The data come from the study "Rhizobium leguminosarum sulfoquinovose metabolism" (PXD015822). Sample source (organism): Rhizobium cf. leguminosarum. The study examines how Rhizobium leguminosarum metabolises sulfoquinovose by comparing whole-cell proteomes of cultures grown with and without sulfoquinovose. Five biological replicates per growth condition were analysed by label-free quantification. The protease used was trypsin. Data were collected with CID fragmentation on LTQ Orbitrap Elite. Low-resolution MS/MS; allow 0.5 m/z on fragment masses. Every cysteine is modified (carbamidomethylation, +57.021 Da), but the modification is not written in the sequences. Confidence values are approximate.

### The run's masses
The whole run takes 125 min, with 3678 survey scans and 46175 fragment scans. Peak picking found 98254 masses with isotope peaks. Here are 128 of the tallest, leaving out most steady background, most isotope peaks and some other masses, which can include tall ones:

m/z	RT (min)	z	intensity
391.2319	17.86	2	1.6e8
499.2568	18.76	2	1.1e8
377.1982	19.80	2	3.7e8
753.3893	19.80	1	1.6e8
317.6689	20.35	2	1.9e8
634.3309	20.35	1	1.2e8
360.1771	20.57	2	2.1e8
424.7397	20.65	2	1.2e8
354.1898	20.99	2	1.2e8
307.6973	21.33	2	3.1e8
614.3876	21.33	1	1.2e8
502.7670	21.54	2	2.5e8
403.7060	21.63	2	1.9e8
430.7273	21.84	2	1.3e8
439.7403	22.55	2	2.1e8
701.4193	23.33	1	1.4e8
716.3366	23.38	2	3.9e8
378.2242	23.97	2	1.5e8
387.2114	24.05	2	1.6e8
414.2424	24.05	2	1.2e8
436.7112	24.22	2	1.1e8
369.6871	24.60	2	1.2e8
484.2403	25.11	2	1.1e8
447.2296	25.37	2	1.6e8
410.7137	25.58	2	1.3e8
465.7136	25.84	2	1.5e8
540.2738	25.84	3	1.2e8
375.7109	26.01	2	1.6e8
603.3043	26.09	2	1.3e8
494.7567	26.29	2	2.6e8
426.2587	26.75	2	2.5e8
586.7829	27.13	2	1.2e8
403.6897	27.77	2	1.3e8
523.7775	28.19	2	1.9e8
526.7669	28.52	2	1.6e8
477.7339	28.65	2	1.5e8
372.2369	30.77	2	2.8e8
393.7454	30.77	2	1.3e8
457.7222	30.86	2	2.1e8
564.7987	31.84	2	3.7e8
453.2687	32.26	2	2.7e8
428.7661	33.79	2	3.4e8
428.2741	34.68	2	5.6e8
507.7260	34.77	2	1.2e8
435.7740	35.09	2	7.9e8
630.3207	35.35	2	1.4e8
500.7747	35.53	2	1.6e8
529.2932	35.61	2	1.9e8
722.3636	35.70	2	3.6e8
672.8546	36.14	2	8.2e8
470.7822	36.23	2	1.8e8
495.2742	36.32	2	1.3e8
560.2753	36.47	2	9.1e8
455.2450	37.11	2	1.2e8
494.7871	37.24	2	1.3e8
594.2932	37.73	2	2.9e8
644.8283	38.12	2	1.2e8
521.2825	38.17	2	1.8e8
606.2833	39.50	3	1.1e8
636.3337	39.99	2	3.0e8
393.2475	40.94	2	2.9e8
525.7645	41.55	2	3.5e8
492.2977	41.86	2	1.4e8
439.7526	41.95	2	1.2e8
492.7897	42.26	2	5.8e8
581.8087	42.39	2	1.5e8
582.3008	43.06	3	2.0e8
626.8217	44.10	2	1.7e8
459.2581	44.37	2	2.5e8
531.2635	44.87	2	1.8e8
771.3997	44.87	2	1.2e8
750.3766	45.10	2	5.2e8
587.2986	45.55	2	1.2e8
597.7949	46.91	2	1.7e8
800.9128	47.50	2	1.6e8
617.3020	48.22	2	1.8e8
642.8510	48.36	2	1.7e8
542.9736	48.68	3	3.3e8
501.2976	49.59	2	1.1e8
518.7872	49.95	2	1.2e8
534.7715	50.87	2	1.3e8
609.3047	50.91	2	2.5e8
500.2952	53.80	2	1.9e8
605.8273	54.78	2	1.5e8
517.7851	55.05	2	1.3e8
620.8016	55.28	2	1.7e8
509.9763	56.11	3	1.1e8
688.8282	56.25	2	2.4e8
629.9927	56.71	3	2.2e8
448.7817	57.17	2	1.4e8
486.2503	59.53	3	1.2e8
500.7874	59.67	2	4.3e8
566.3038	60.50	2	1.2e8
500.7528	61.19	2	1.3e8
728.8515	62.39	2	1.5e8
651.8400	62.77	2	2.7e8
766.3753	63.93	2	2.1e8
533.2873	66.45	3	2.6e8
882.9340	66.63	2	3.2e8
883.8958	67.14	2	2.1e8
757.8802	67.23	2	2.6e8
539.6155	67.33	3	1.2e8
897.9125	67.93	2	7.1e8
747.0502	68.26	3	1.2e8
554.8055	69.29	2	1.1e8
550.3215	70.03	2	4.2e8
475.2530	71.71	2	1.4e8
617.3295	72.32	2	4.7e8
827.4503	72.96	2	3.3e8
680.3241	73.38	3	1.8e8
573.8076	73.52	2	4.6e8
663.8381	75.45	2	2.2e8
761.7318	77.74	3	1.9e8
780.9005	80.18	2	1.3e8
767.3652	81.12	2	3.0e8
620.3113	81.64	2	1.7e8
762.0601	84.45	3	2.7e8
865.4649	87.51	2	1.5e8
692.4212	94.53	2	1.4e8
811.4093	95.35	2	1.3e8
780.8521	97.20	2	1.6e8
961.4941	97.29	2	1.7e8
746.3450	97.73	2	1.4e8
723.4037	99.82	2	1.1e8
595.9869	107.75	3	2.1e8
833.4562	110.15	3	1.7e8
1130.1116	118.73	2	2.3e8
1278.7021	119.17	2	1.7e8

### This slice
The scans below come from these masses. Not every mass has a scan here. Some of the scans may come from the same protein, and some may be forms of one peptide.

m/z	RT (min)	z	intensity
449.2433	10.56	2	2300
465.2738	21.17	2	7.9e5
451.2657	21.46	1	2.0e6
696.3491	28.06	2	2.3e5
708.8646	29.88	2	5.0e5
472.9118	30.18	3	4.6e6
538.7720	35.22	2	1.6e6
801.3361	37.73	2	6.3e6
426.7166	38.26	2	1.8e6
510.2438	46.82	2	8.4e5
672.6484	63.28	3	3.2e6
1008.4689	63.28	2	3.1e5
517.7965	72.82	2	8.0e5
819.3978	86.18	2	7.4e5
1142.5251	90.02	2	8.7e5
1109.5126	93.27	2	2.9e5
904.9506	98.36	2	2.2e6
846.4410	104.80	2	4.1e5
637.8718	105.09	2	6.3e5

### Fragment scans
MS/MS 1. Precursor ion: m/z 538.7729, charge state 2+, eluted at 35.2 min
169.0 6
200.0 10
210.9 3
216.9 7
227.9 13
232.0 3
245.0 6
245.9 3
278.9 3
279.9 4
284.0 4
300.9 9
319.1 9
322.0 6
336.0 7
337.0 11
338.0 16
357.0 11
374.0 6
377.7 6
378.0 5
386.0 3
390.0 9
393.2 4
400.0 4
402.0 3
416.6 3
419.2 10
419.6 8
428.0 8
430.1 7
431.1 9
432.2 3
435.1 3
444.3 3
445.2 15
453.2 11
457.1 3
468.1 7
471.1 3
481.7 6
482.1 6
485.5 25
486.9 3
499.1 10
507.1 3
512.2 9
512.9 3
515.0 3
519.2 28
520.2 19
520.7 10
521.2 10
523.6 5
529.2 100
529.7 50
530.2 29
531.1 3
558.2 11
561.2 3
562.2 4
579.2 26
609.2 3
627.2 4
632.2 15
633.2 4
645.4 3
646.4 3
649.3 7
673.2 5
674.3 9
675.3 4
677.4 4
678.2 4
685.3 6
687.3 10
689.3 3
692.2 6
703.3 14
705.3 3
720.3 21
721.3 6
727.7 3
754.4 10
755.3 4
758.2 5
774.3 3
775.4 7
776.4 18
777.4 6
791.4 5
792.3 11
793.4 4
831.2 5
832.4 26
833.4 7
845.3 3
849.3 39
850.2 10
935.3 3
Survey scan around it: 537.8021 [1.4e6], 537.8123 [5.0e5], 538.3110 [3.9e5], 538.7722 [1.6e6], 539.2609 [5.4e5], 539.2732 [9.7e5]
What each peak is:
232.0 → y2
319.1 → y3
390.0 → y4
519.2 → y5
632.2 → y6
703.3 → y7
832.4 → y8
245.0 → b2
374.0 → b3
445.2 → b4
558.2 → b5
687.3 → b6
758.2 → b7
845.3 → b8
685.3 → y7-H2O
529.7 → precursor-H2O^2
633.2 → y6 isotope
833.4 → y8 isotope
Peptide candidates:
#1 LMEAIEASGR, probability 0.99
Source protein: SDR family NAD(P)-dependent oxidoreductase (HLI17_24700, A0A7Y2R8P9, Rhizobium laguerreae)

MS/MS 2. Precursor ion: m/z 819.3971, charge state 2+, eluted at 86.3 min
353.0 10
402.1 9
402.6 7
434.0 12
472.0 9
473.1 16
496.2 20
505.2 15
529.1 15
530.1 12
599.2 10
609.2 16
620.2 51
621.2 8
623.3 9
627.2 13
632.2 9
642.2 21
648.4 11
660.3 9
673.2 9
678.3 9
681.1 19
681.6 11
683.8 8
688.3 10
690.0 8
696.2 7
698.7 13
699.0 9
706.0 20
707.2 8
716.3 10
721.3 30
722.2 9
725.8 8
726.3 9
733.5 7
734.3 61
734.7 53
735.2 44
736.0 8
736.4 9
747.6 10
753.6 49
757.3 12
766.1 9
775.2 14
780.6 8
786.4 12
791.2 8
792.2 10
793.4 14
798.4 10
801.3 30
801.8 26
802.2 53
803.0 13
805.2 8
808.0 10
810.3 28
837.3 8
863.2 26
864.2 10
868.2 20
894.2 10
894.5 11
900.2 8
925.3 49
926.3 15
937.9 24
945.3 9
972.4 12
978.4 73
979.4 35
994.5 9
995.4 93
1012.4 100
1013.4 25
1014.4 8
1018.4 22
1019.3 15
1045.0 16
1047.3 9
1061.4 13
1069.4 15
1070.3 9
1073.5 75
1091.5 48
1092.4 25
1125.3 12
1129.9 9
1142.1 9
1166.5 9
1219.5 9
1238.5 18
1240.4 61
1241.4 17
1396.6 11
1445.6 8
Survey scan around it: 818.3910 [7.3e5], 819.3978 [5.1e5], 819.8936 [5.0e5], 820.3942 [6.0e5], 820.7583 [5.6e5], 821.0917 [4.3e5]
What each peak is:
402.1 → y3
473.1 → y4
620.2 → y5
863.2 → y7
978.4 → y8
1091.5 → y9
1238.5 → y10
648.4 → y11^2
706.0 → y12^2
734.3 → y13^2
660.3 → b7
775.2 → b8
1018.4 → b10
529.1 → b6-H2O
642.2 → b7-H2O
757.3 → b8-H2O
1219.5 → b12-NH3
1445.6 → b14-H2O
810.3 → precursor-H2O^2
621.2 → y5 isotope
864.2 → y7 isotope
979.4 → y8 isotope
1019.3 → b10 isotope
1092.4 → y9 isotope
Peptide candidates:
#1 GLGN[Deamidated]GFLDQDFAQVR, probability 0.98
Source protein: SDR family NAD(P)-dependent oxidoreductase (HLI17_24700, A0A7Y2R8P9, Rhizobium laguerreae)

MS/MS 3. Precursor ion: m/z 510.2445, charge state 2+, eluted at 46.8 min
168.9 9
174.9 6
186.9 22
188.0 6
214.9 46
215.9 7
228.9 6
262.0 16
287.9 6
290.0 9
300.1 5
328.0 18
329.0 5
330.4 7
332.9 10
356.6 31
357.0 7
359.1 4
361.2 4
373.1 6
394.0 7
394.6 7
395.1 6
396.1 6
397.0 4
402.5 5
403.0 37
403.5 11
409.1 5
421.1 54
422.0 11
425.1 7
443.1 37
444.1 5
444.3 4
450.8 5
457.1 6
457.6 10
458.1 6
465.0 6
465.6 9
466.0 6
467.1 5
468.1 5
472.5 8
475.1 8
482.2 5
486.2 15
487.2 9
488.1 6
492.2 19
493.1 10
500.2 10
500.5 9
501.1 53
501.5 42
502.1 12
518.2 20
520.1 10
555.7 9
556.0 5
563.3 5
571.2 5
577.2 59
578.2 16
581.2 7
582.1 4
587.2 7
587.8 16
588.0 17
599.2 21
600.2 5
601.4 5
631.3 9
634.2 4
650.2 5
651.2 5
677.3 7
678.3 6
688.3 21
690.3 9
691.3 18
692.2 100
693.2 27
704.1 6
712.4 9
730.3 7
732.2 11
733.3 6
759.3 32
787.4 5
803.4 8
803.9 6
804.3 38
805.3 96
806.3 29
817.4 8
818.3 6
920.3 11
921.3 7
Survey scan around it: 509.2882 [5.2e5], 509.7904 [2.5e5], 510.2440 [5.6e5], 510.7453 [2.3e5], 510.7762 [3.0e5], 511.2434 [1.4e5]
What each peak is: -
Peptide candidates: unidentified

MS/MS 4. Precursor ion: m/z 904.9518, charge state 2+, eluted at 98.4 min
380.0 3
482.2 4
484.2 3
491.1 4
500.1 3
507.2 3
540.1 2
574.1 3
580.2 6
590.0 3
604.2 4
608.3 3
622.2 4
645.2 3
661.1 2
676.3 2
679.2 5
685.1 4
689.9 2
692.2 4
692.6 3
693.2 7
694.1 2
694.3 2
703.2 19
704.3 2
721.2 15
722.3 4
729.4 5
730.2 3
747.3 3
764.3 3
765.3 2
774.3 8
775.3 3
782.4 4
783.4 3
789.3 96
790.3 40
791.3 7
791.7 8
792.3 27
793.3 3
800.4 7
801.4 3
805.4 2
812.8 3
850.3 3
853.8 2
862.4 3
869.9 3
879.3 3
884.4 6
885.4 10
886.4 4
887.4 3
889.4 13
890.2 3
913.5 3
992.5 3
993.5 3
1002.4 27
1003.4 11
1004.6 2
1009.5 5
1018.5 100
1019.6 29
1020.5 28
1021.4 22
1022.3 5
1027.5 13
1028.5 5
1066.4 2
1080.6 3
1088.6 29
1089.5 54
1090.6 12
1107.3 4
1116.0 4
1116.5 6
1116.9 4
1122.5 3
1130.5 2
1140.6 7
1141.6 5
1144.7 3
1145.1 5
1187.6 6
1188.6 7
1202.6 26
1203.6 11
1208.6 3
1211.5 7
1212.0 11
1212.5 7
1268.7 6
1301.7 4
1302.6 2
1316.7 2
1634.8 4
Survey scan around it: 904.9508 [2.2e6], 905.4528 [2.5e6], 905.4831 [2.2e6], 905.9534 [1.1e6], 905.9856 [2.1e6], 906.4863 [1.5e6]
What each peak is:
507.2 → y4
692.2 → y6
789.3 → y7
1088.6 → y9
1187.6 → y10
1316.7 → y11
380.0 → b3
622.2 → b5
721.2 → b6
1634.8 → b14
885.4 → y8-NH3
604.2 → b5-H2O
703.2 → b6-H2O
889.4 → b7-H2O
1002.4 → b8-H2O
693.2 → a6
1089.5 → a9
704.3 → b6-H2O isotope
722.3 → b6 isotope
790.3 → y7 isotope
886.4 → y8-NH3 isotope
890.2 → b7-H2O isotope
1003.4 → b8-H2O isotope
Peptide candidates:
#1 TYDLEVWLPGQNAFR, probability 0.99
Source protein: Serine--tRNA ligase (serS, A0A179B948, Rhizobium leguminosarum)

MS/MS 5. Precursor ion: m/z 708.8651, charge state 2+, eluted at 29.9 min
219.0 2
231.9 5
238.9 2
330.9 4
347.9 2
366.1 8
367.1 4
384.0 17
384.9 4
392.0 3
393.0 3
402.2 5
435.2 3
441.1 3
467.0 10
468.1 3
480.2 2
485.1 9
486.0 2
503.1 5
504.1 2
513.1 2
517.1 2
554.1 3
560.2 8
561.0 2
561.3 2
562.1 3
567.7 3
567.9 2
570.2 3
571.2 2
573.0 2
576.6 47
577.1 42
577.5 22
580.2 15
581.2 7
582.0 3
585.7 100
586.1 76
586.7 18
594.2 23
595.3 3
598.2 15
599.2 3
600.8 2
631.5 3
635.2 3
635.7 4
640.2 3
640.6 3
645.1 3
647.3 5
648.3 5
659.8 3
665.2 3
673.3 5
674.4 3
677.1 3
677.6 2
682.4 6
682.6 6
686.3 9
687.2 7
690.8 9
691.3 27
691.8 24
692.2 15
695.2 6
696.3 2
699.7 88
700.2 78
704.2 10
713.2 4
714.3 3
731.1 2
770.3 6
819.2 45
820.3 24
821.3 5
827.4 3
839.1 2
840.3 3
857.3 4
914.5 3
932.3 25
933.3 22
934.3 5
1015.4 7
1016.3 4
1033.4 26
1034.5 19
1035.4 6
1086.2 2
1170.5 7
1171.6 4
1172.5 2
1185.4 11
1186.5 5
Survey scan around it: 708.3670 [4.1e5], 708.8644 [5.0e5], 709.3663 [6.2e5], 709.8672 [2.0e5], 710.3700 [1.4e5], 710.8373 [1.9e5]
What each peak is:
231.9 → y2
402.2 → y4
503.1 → y5
560.2 → y6
647.3 → y7
704.2 → y8
819.2 → y9
932.3 → y10
1033.4 → y11
1170.5 → y12
585.7 → y12^2
384.0 → b3
485.1 → b4
598.2 → b5
713.2 → b6
770.3 → b7
857.3 → b8
1185.4 → b12
686.3 → y8-H2O
366.1 → b3-H2O
580.2 → b5-H2O
695.2 → b6-H2O
840.3 → b8-NH3
219.0 → a2
570.2 → a5
467.0 → b4-H2O or y10^2
699.7 → precursor-H2O^2
384.9 → b3 isotope
486.0 → b4 isotope
599.2 → b5 isotope
820.3 → y9 isotope
1034.5 → y11 isotope
1171.6 → y12 isotope
1186.5 → b12 isotope
Peptide candidates:
#1 FVHTLN[Deamidated]GSGTAVGR, probability 0.99
Source protein: Serine--tRNA ligase (serS, A0A179B948, Rhizobium leguminosarum)

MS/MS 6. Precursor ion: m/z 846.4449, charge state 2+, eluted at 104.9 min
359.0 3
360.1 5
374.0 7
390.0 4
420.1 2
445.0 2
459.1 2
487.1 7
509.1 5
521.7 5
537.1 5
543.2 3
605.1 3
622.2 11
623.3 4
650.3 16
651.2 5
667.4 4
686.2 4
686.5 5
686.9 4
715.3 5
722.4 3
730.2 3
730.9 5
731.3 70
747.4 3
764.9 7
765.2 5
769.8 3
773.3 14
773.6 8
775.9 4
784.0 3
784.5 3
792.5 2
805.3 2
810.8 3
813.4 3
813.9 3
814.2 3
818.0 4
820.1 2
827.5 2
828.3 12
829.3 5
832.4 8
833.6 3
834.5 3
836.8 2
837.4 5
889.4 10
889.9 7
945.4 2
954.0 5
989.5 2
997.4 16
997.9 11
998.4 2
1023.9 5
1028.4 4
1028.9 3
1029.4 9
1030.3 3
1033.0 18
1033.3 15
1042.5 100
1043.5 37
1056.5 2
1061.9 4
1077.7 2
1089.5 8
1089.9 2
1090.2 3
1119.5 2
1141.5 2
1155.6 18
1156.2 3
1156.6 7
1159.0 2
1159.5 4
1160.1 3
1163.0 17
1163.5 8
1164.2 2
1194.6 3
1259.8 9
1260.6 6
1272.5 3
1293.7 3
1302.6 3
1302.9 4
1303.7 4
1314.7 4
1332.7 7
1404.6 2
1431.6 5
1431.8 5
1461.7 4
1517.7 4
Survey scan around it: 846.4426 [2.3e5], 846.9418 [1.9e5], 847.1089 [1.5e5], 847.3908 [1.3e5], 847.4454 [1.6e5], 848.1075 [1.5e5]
What each peak is:
543.2 → y5
945.4 → y8
1042.5 → y9
1155.6 → y10
1431.8 → y12
390.0 → b3
537.1 → b4
650.3 → b5
747.4 → b6
1404.6 → b12
1517.7 → b13
509.1 → a4
622.2 → a5
651.2 → b5 isotope
1043.5 → y9 isotope
Peptide candidates:
#1 YPEFLPLCEALAIR, probability 0.99
Source protein: Ubiquinone-binding protein (CUJ84_Chr001869, A0A2K9Z2A6, Rhizobium leguminosarum)

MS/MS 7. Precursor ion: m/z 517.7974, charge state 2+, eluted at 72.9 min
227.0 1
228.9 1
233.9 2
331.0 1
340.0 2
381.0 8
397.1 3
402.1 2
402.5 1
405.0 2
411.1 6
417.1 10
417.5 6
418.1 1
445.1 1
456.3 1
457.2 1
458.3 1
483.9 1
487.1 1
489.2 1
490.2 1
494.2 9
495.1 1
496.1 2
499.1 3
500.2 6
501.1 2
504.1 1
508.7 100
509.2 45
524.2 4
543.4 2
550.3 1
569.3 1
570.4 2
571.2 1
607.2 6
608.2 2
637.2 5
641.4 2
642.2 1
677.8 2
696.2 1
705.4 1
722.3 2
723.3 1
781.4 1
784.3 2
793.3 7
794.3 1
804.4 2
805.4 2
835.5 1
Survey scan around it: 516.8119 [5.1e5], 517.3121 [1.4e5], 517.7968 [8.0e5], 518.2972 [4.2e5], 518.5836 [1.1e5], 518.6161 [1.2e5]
What each peak is:
381.0 → y3
494.2 → y4
607.2 → y5
722.3 → y6
793.3 → y7
397.1 → y7^2
411.1 → b4-NH3
524.2 → b5-NH3
637.2 → b6-NH3
508.7 → precursor-H2O^2
495.1 → y4 isotope
608.2 → y5 isotope
723.3 → y6 isotope
794.3 → y7 isotope
Peptide candidates:
#1 QIADLLFSK, probability 0.98
Source protein: ABC transporter ATP-binding protein (A4U53_19895, A0A179BT52, Rhizobium leguminosarum)

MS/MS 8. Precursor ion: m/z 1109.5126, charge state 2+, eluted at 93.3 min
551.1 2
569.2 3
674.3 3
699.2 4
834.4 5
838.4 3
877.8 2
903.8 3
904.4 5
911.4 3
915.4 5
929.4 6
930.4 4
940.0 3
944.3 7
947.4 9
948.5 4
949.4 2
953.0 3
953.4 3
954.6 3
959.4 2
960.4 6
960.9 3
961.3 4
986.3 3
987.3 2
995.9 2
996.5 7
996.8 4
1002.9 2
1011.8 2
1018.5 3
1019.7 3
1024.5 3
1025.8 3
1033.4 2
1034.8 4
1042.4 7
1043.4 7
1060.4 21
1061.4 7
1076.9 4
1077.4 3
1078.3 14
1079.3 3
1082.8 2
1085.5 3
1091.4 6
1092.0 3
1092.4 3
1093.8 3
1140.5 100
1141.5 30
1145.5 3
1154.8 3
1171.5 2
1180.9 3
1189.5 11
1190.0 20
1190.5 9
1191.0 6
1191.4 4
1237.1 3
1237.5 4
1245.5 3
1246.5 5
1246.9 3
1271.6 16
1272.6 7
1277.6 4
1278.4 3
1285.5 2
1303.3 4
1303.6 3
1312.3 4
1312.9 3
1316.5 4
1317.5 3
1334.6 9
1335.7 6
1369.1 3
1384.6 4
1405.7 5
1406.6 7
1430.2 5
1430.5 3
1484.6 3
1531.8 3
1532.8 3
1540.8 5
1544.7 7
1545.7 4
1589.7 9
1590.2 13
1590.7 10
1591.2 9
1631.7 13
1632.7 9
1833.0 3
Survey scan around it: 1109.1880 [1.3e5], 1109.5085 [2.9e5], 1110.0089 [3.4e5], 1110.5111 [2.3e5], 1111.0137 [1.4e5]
What each peak is:
915.4 → y7
1140.5 → y10
1271.6 → y11
1384.6 → y12
1544.7 → y13
1631.7 → y14
674.3 → b7
834.4 → b8
947.4 → b9
1078.3 → b10
1303.6 → b13
569.2 → b6-H2O
929.4 → b9-H2O
1060.4 → b10-H2O
1285.5 → b13-H2O
948.5 → b9 isotope
1061.4 → b10-H2O isotope
1079.3 → b10 isotope
1141.5 → y10 isotope
1272.6 → y11 isotope
1545.7 → y13 isotope
1632.7 → y14 isotope
Peptide candidates:
#1 ETGVTVSCLMPGATDTEFFR, probability 0.90
Source protein: SDR family NAD(P)-dependent oxidoreductase (HLI17_24700, A0A7Y2R8P9, Rhizobium laguerreae)

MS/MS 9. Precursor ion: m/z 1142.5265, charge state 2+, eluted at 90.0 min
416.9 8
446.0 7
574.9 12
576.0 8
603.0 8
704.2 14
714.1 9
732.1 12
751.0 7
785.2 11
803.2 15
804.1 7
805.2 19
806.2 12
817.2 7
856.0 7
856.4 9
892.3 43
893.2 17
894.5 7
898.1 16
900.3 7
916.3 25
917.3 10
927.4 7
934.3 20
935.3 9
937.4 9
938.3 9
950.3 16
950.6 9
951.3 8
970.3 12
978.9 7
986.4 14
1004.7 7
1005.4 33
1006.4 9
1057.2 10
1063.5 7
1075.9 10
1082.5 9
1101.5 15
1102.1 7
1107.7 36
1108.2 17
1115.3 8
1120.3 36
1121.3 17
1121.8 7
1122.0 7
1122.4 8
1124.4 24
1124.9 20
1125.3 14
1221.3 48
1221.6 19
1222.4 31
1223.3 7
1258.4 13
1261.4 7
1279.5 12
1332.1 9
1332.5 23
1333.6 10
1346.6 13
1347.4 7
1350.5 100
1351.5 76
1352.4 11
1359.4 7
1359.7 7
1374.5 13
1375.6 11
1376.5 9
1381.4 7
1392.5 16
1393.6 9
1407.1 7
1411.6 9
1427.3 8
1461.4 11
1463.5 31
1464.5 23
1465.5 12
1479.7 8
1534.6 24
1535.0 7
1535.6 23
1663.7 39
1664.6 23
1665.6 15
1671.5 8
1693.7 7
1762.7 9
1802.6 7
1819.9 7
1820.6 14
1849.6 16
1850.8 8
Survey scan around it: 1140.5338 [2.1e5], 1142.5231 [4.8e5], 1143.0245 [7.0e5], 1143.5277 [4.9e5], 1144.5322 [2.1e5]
What each peak is:
446.0 → y4
704.2 → y6
805.2 → y7
892.3 → y8
1005.4 → y9
1120.3 → y10
1221.3 → y11
1350.5 → y12
1463.5 → y13
1534.6 → y14
1663.7 → y15
1762.7 → y16
1849.6 → y17
934.3 → b9
1063.5 → b10
1279.5 → b12
1392.5 → b13
1479.7 → b14
1332.5 → y12-H2O
416.9 → b4-H2O
803.2 → b8-H2O
916.3 → b9-H2O
1261.4 → b12-H2O
1374.5 → b13-H2O
1820.6 → b17-H2O
732.1 → b7-H2O or y13^2
804.1 → b8-H2O isotope
806.2 → y7 isotope
893.2 → y8 isotope
917.3 → b9-H2O isotope
935.3 → b9 isotope
1006.4 → y9 isotope
1121.3 → y10 isotope
1333.6 → y12-H2O isotope
1351.5 → y12 isotope
1375.6 → b13-H2O isotope
1393.6 → b13 isotope
1464.5 → y13 isotope
1664.6 → y15 isotope
1850.8 → y17 isotope
Peptide candidates:
#1 EFGTSVEAIETDLSTEEGVDR, probability 0.99
Source protein: SDR family NAD(P)-dependent oxidoreductase (HLI17_24700, A0A7Y2R8P9, Rhizobium laguerreae)

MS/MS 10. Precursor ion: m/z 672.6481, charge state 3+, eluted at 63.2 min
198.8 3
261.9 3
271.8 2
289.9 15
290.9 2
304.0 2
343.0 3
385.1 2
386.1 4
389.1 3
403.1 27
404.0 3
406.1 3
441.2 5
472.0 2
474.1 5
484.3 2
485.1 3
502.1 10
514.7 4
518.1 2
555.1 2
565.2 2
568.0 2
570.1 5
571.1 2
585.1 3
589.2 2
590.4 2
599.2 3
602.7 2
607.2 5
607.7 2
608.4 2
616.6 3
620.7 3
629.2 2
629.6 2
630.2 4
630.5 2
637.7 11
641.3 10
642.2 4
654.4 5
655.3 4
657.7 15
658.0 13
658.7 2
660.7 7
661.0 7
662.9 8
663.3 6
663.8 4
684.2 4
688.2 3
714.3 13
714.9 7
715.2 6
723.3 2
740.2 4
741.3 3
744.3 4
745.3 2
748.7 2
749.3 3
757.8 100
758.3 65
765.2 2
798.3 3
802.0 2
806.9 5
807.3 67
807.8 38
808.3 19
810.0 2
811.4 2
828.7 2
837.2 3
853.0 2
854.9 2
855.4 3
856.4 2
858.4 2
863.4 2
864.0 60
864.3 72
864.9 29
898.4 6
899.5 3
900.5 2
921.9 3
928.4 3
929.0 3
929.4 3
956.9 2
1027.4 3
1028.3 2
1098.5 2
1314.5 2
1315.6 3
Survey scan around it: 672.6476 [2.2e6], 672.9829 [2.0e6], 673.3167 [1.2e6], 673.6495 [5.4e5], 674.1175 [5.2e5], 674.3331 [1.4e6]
What each peak is:
441.2 → y3
570.1 → y4
641.3 → y5
740.2 → y6
811.4 → y7
898.4 → y8
1027.4 → y9
1098.5 → y10
607.2 → y11^2
657.7 → y12^2
714.3 → y13^2
757.8 → y14^2
807.3 → y15^2
864.3 → y16^2
928.4 → y17^2
289.9 → b2
403.1 → b3
502.1 → b4
589.2 → b5
404.0 → b3 isotope
642.2 → y5 isotope
899.5 → y8 isotope
1028.3 → y9 isotope
Peptide candidates:
#1 CELVSITDAESAVAEHER, probability 0.99
Source protein: Serine--tRNA ligase (serS, A0A179B948, Rhizobium leguminosarum)

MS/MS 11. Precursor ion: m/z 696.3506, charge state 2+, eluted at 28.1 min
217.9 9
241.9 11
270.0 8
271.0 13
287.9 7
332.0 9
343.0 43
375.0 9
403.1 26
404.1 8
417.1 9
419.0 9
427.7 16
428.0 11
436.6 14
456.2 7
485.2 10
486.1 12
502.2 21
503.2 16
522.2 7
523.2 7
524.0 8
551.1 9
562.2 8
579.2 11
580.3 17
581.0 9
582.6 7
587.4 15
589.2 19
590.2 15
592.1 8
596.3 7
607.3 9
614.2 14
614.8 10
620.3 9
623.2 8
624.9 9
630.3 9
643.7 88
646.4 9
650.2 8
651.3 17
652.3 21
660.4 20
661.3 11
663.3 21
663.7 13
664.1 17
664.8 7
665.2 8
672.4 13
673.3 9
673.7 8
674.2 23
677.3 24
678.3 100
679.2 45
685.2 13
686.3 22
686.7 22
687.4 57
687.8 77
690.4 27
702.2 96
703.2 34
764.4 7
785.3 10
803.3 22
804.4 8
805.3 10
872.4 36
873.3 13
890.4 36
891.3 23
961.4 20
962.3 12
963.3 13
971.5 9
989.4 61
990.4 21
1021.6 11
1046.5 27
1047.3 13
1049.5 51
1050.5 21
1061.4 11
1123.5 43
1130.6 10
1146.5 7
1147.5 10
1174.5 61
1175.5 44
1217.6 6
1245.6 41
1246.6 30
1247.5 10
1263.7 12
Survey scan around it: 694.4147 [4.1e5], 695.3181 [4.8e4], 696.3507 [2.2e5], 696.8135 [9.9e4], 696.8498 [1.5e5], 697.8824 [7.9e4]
What each peak is:
502.2 → y5
589.2 → y6
690.4 → y7
805.3 → y8
1049.5 → y10
343.0 → b3
456.2 → b4
587.4 → b5
702.2 → b6
803.3 → b7
890.4 → b8
989.4 → b9
1046.5 → b10
1174.5 → b11
1245.6 → b12
1146.5 → y11-H2O
1147.5 → y11-NH3
785.3 → b7-H2O
872.4 → b8-H2O
403.1 → y4 or y8^2
687.4 → precursor-H2O^2
703.2 → b6 isotope
804.4 → b7 isotope
891.3 → b8 isotope
990.4 → b9 isotope
1047.3 → b10 isotope
1050.5 → y10 isotope
1175.5 → b11 isotope
1246.6 → b12 isotope
Peptide candidates:
#1 RADLMDTSVGQAK, probability 0.99
Source protein: SDR family NAD(P)-dependent oxidoreductase (HLI17_24700, A0A7Y2R8P9, Rhizobium laguerreae)

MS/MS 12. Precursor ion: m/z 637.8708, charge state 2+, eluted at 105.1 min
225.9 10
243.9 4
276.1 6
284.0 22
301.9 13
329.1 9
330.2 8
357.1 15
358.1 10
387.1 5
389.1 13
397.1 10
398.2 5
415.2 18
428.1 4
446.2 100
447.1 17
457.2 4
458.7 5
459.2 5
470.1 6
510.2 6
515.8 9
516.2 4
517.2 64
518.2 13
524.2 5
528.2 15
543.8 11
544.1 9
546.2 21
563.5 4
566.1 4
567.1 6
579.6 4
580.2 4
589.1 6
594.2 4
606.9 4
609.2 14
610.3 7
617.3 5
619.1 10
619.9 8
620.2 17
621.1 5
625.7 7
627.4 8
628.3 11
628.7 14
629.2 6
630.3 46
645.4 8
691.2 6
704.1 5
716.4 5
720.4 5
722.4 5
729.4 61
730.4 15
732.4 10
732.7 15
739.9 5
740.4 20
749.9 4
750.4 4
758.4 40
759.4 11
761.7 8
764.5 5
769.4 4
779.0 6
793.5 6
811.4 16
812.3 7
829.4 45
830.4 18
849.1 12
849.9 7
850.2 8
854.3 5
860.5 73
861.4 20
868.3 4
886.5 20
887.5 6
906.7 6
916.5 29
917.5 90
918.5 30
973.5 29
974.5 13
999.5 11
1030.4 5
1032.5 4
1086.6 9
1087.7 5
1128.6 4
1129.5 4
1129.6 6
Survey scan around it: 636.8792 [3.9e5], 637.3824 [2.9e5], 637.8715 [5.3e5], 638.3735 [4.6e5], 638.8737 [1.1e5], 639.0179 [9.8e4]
What each peak is:
276.1 → y2
389.1 → y3
446.2 → y4
517.2 → y5
630.3 → y6
729.4 → y7
860.5 → y8
973.5 → y9
1086.6 → y10
543.8 → y10^2
415.2 → b4
546.2 → b5
645.4 → b6
758.4 → b7
829.4 → b8
886.5 → b9
999.5 → b10
1128.6 → b11
284.0 → b3-H2O
397.1 → b4-H2O
528.2 → b5-H2O
627.4 → b6-H2O
740.4 → b7-H2O
811.4 → b8-H2O
868.3 → b9-H2O
387.1 → a4
617.3 → a6
628.7 → precursor-H2O^2
447.1 → y4 isotope
730.4 → y7 isotope
759.4 → b7 isotope
812.3 → b8-H2O isotope
830.4 → b8 isotope
861.4 → y8 isotope
887.5 → b9 isotope
974.5 → y9 isotope
1087.7 → y10 isotope
Peptide candidates:
#1 STLLMVLAGLEK, probability 0.99
Source protein: ABC transporter ATP-binding protein (A4U53_19895, A0A179BT52, Rhizobium leguminosarum)

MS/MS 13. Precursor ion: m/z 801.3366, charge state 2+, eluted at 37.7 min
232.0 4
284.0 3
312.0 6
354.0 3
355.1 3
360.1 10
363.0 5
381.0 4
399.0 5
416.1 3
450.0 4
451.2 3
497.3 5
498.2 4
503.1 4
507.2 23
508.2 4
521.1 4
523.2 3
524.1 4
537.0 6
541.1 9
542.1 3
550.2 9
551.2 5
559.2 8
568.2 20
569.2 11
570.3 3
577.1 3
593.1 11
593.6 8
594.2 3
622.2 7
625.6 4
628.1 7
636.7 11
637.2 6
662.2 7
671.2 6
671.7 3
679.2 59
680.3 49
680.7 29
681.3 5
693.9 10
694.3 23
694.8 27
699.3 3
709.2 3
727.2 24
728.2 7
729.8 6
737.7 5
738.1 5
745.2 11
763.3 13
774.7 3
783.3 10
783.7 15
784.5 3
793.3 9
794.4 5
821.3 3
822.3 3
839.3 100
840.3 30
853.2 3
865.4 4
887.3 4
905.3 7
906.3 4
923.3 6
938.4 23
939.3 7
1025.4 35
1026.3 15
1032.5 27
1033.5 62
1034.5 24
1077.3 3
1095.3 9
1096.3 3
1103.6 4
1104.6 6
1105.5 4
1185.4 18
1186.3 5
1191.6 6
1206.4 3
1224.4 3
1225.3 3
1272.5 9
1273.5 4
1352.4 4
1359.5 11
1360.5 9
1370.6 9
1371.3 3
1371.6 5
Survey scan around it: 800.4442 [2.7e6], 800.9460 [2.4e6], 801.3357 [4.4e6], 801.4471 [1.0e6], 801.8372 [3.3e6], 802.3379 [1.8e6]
What each peak is:
232.0 → y2
360.1 → y3
507.2 → y4
622.2 → y5
679.2 → y6
839.3 → y7
938.4 → y8
1025.4 → y9
1185.4 → y10
593.1 → y10^2
1272.5 → y11
636.7 → y11^2
1359.5 → y12
577.1 → b5
763.3 → b7
923.3 → b8
1095.3 → b10
1370.6 → b12
821.3 → y7-H2O
822.3 → y7-NH3
312.0 → b3-H2O
559.2 → b5-H2O
745.2 → b7-H2O
905.3 → b8-H2O
1077.3 → b10-H2O
1224.4 → b11-H2O
1352.4 → b12-H2O
508.2 → y4 isotope
840.3 → y7 isotope
906.3 → b8-H2O isotope
939.3 → y8 isotope
1026.3 → y9 isotope
1096.3 → b10 isotope
1186.3 → y10 isotope
1225.3 → b11-H2O isotope
1273.5 → y11 isotope
1360.5 → y12 isotope
Peptide candidates:
#1 EISSCSVCGDFQGR, probability 0.99
Source protein: Serine--tRNA ligase (serS, A0A179B948, Rhizobium leguminosarum)

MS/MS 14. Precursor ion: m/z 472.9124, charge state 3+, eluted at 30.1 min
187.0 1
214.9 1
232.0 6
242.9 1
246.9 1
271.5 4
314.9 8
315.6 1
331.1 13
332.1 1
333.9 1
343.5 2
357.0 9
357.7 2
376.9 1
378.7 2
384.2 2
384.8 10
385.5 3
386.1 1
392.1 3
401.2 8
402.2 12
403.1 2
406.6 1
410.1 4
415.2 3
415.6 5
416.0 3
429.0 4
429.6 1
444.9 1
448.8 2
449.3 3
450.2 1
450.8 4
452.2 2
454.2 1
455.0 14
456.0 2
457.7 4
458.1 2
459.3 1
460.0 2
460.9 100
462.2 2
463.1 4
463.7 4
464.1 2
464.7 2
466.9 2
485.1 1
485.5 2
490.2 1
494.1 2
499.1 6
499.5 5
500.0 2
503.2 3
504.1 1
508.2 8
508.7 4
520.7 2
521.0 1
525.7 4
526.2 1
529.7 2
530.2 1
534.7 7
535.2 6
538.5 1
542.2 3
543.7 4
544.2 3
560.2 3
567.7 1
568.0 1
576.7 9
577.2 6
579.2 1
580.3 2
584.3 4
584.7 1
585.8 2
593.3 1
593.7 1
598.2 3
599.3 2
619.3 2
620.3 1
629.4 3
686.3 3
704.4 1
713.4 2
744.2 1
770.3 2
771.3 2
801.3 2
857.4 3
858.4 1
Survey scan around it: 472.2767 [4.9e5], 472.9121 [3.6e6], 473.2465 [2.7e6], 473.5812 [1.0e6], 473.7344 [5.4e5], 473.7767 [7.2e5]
Same neutral mass as scan 5, at another charge and at about the same time. Recurring here: scan 5's b5, b7, b8, y2, y4, y5 and y6.
What each peak is:
232.0 → y2
331.1 → y3
402.2 → y4
503.2 → y5
560.2 → y6
410.1 → y9^2
598.2 → b5
357.0 → b6^2
770.3 → b7
857.4 → b8
543.7 → b11^2
542.2 → y6-H2O
314.9 → y7-H2O^2
401.2 → y9-H2O^2
576.7 → y12-H2O^2
580.3 → b5-H2O
403.1 → y4 isotope
504.1 → y5 isotope
599.3 → b5 isotope
858.4 → b8 isotope
Peptide candidates:
#1 FVHTLN[Deamidated]GSGTAVGR, probability 0.98
Source protein: Serine--tRNA ligase (serS, A0A179B948, Rhizobium leguminosarum)

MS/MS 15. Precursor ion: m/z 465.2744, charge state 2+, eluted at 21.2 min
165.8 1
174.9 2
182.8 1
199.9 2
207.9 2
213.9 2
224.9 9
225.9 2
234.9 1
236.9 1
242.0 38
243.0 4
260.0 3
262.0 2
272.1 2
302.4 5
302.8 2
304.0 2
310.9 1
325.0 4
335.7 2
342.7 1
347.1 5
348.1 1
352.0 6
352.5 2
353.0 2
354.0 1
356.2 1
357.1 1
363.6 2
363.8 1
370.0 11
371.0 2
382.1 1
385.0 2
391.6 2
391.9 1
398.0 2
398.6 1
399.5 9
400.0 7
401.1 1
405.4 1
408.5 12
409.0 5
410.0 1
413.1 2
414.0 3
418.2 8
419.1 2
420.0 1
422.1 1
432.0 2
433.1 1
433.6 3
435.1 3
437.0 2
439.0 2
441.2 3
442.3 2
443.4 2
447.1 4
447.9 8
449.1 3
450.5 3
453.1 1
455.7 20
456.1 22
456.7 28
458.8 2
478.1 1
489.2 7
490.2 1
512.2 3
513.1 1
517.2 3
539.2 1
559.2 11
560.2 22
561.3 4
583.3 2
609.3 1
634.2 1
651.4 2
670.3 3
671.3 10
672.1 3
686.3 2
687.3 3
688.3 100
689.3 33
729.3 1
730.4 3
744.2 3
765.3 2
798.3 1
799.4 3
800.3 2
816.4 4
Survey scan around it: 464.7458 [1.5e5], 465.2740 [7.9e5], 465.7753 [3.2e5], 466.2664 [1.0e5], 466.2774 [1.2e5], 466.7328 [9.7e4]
What each peak is:
260.0 → y2
347.1 → y3
418.2 → y4
489.2 → y5
560.2 → y6
688.3 → y7
816.4 → y8
408.5 → y8^2
242.0 → b2
370.0 → b3
441.2 → b4
512.2 → b5
671.3 → y7-NH3
799.4 → y8-NH3
224.9 → b2-NH3
456.1 → precursor-H2O^2
371.0 → b3 isotope
419.1 → y4 isotope
490.2 → y5 isotope
513.1 → b5 isotope
561.3 → y6 isotope
672.1 → y7-NH3 isotope
689.3 → y7 isotope
Peptide candidates:
#1 IQQAAASLK, probability 0.99
Source protein: SDR family NAD(P)-dependent oxidoreductase (HLI17_24700, A0A7Y2R8P9, Rhizobium laguerreae)

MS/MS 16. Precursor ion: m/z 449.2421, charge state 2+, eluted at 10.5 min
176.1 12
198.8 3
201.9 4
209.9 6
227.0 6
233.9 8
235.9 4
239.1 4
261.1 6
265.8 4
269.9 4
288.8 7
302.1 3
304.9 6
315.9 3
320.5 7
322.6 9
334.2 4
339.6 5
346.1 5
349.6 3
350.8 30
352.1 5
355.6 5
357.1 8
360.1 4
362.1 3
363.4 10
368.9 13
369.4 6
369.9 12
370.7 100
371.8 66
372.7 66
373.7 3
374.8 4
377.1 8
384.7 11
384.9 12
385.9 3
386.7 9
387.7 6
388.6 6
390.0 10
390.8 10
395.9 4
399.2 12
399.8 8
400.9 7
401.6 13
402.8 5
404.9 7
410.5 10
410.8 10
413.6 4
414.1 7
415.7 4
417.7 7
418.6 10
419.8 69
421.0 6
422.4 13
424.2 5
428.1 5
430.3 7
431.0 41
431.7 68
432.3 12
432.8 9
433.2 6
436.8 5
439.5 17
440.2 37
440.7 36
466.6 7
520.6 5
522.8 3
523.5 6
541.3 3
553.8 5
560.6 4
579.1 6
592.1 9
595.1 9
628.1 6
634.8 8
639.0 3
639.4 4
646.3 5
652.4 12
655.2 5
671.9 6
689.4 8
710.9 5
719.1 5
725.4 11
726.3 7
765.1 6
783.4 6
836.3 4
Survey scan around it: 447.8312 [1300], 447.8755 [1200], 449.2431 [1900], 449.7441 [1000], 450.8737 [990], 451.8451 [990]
What each peak is: -
Peptide candidates: not identified

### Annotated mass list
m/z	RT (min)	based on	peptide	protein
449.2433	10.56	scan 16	no label	-
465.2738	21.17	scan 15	IQQAAASLK	SDR family NAD(P)-dependent oxidoreductase (A0A7Y2R8P9)
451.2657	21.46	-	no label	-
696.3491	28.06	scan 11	RADLMDTSVGQAK	SDR family NAD(P)-dependent oxidoreductase (A0A7Y2R8P9)
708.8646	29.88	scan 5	FVHTLN[Deamidated]GSGTAVGR	serS
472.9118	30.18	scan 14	FVHTLN[Deamidated]GSGTAVGR	serS
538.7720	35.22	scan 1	LMEAIEASGR	SDR family NAD(P)-dependent oxidoreductase (A0A7Y2R8P9)
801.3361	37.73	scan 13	EISSCSVCGDFQGR	serS
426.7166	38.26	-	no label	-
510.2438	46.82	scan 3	no label	-
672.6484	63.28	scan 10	CELVSITDAESAVAEHER	serS
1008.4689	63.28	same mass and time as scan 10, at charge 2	CELVSITDAESAVAEHER	serS
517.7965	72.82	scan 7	QIADLLFSK	ABC transporter ATP-binding protein (A0A179BT52)
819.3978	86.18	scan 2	GLGN[Deamidated]GFLDQDFAQVR	SDR family NAD(P)-dependent oxidoreductase (A0A7Y2R8P9)
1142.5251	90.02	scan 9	EFGTSVEAIETDLSTEEGVDR	SDR family NAD(P)-dependent oxidoreductase (A0A7Y2R8P9)
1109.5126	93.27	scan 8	ETGVTVSCLMPGATDTEFFR	SDR family NAD(P)-dependent oxidoreductase (A0A7Y2R8P9)
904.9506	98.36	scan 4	TYDLEVWLPGQNAFR	serS
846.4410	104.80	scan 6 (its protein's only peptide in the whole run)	YPEFLPLCEALAIR	Ubiquinone-binding protein (A0A2K9Z2A6) (rests on one peptide)
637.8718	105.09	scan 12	STLLMVLAGLEK	ABC transporter ATP-binding protein (A0A179BT52)

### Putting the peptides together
- Scans 1, 2, 8, 9, 11 and 15: 6 peptides of SDR family NAD(P)-dependent oxidoreductase (HLI17_24700, A0A7Y2R8P9, Rhizobium laguerreae). These scans cover residues 44-83, 95-109 and 176-208 of its 266 residues.
- Scans 4, 5, 10, 13 and 14: 4 peptides of Serine--tRNA ligase (serS, A0A179B948, Rhizobium leguminosarum). These scans cover residues 284-301, 334-362 and 378-391 of its 427 residues.
- Scans 7 and 12: 2 peptides of ABC transporter ATP-binding protein (A4U53_19895, A0A179BT52, Rhizobium leguminosarum). These scans cover residues 49-60 and 181-189 of its 235 residues.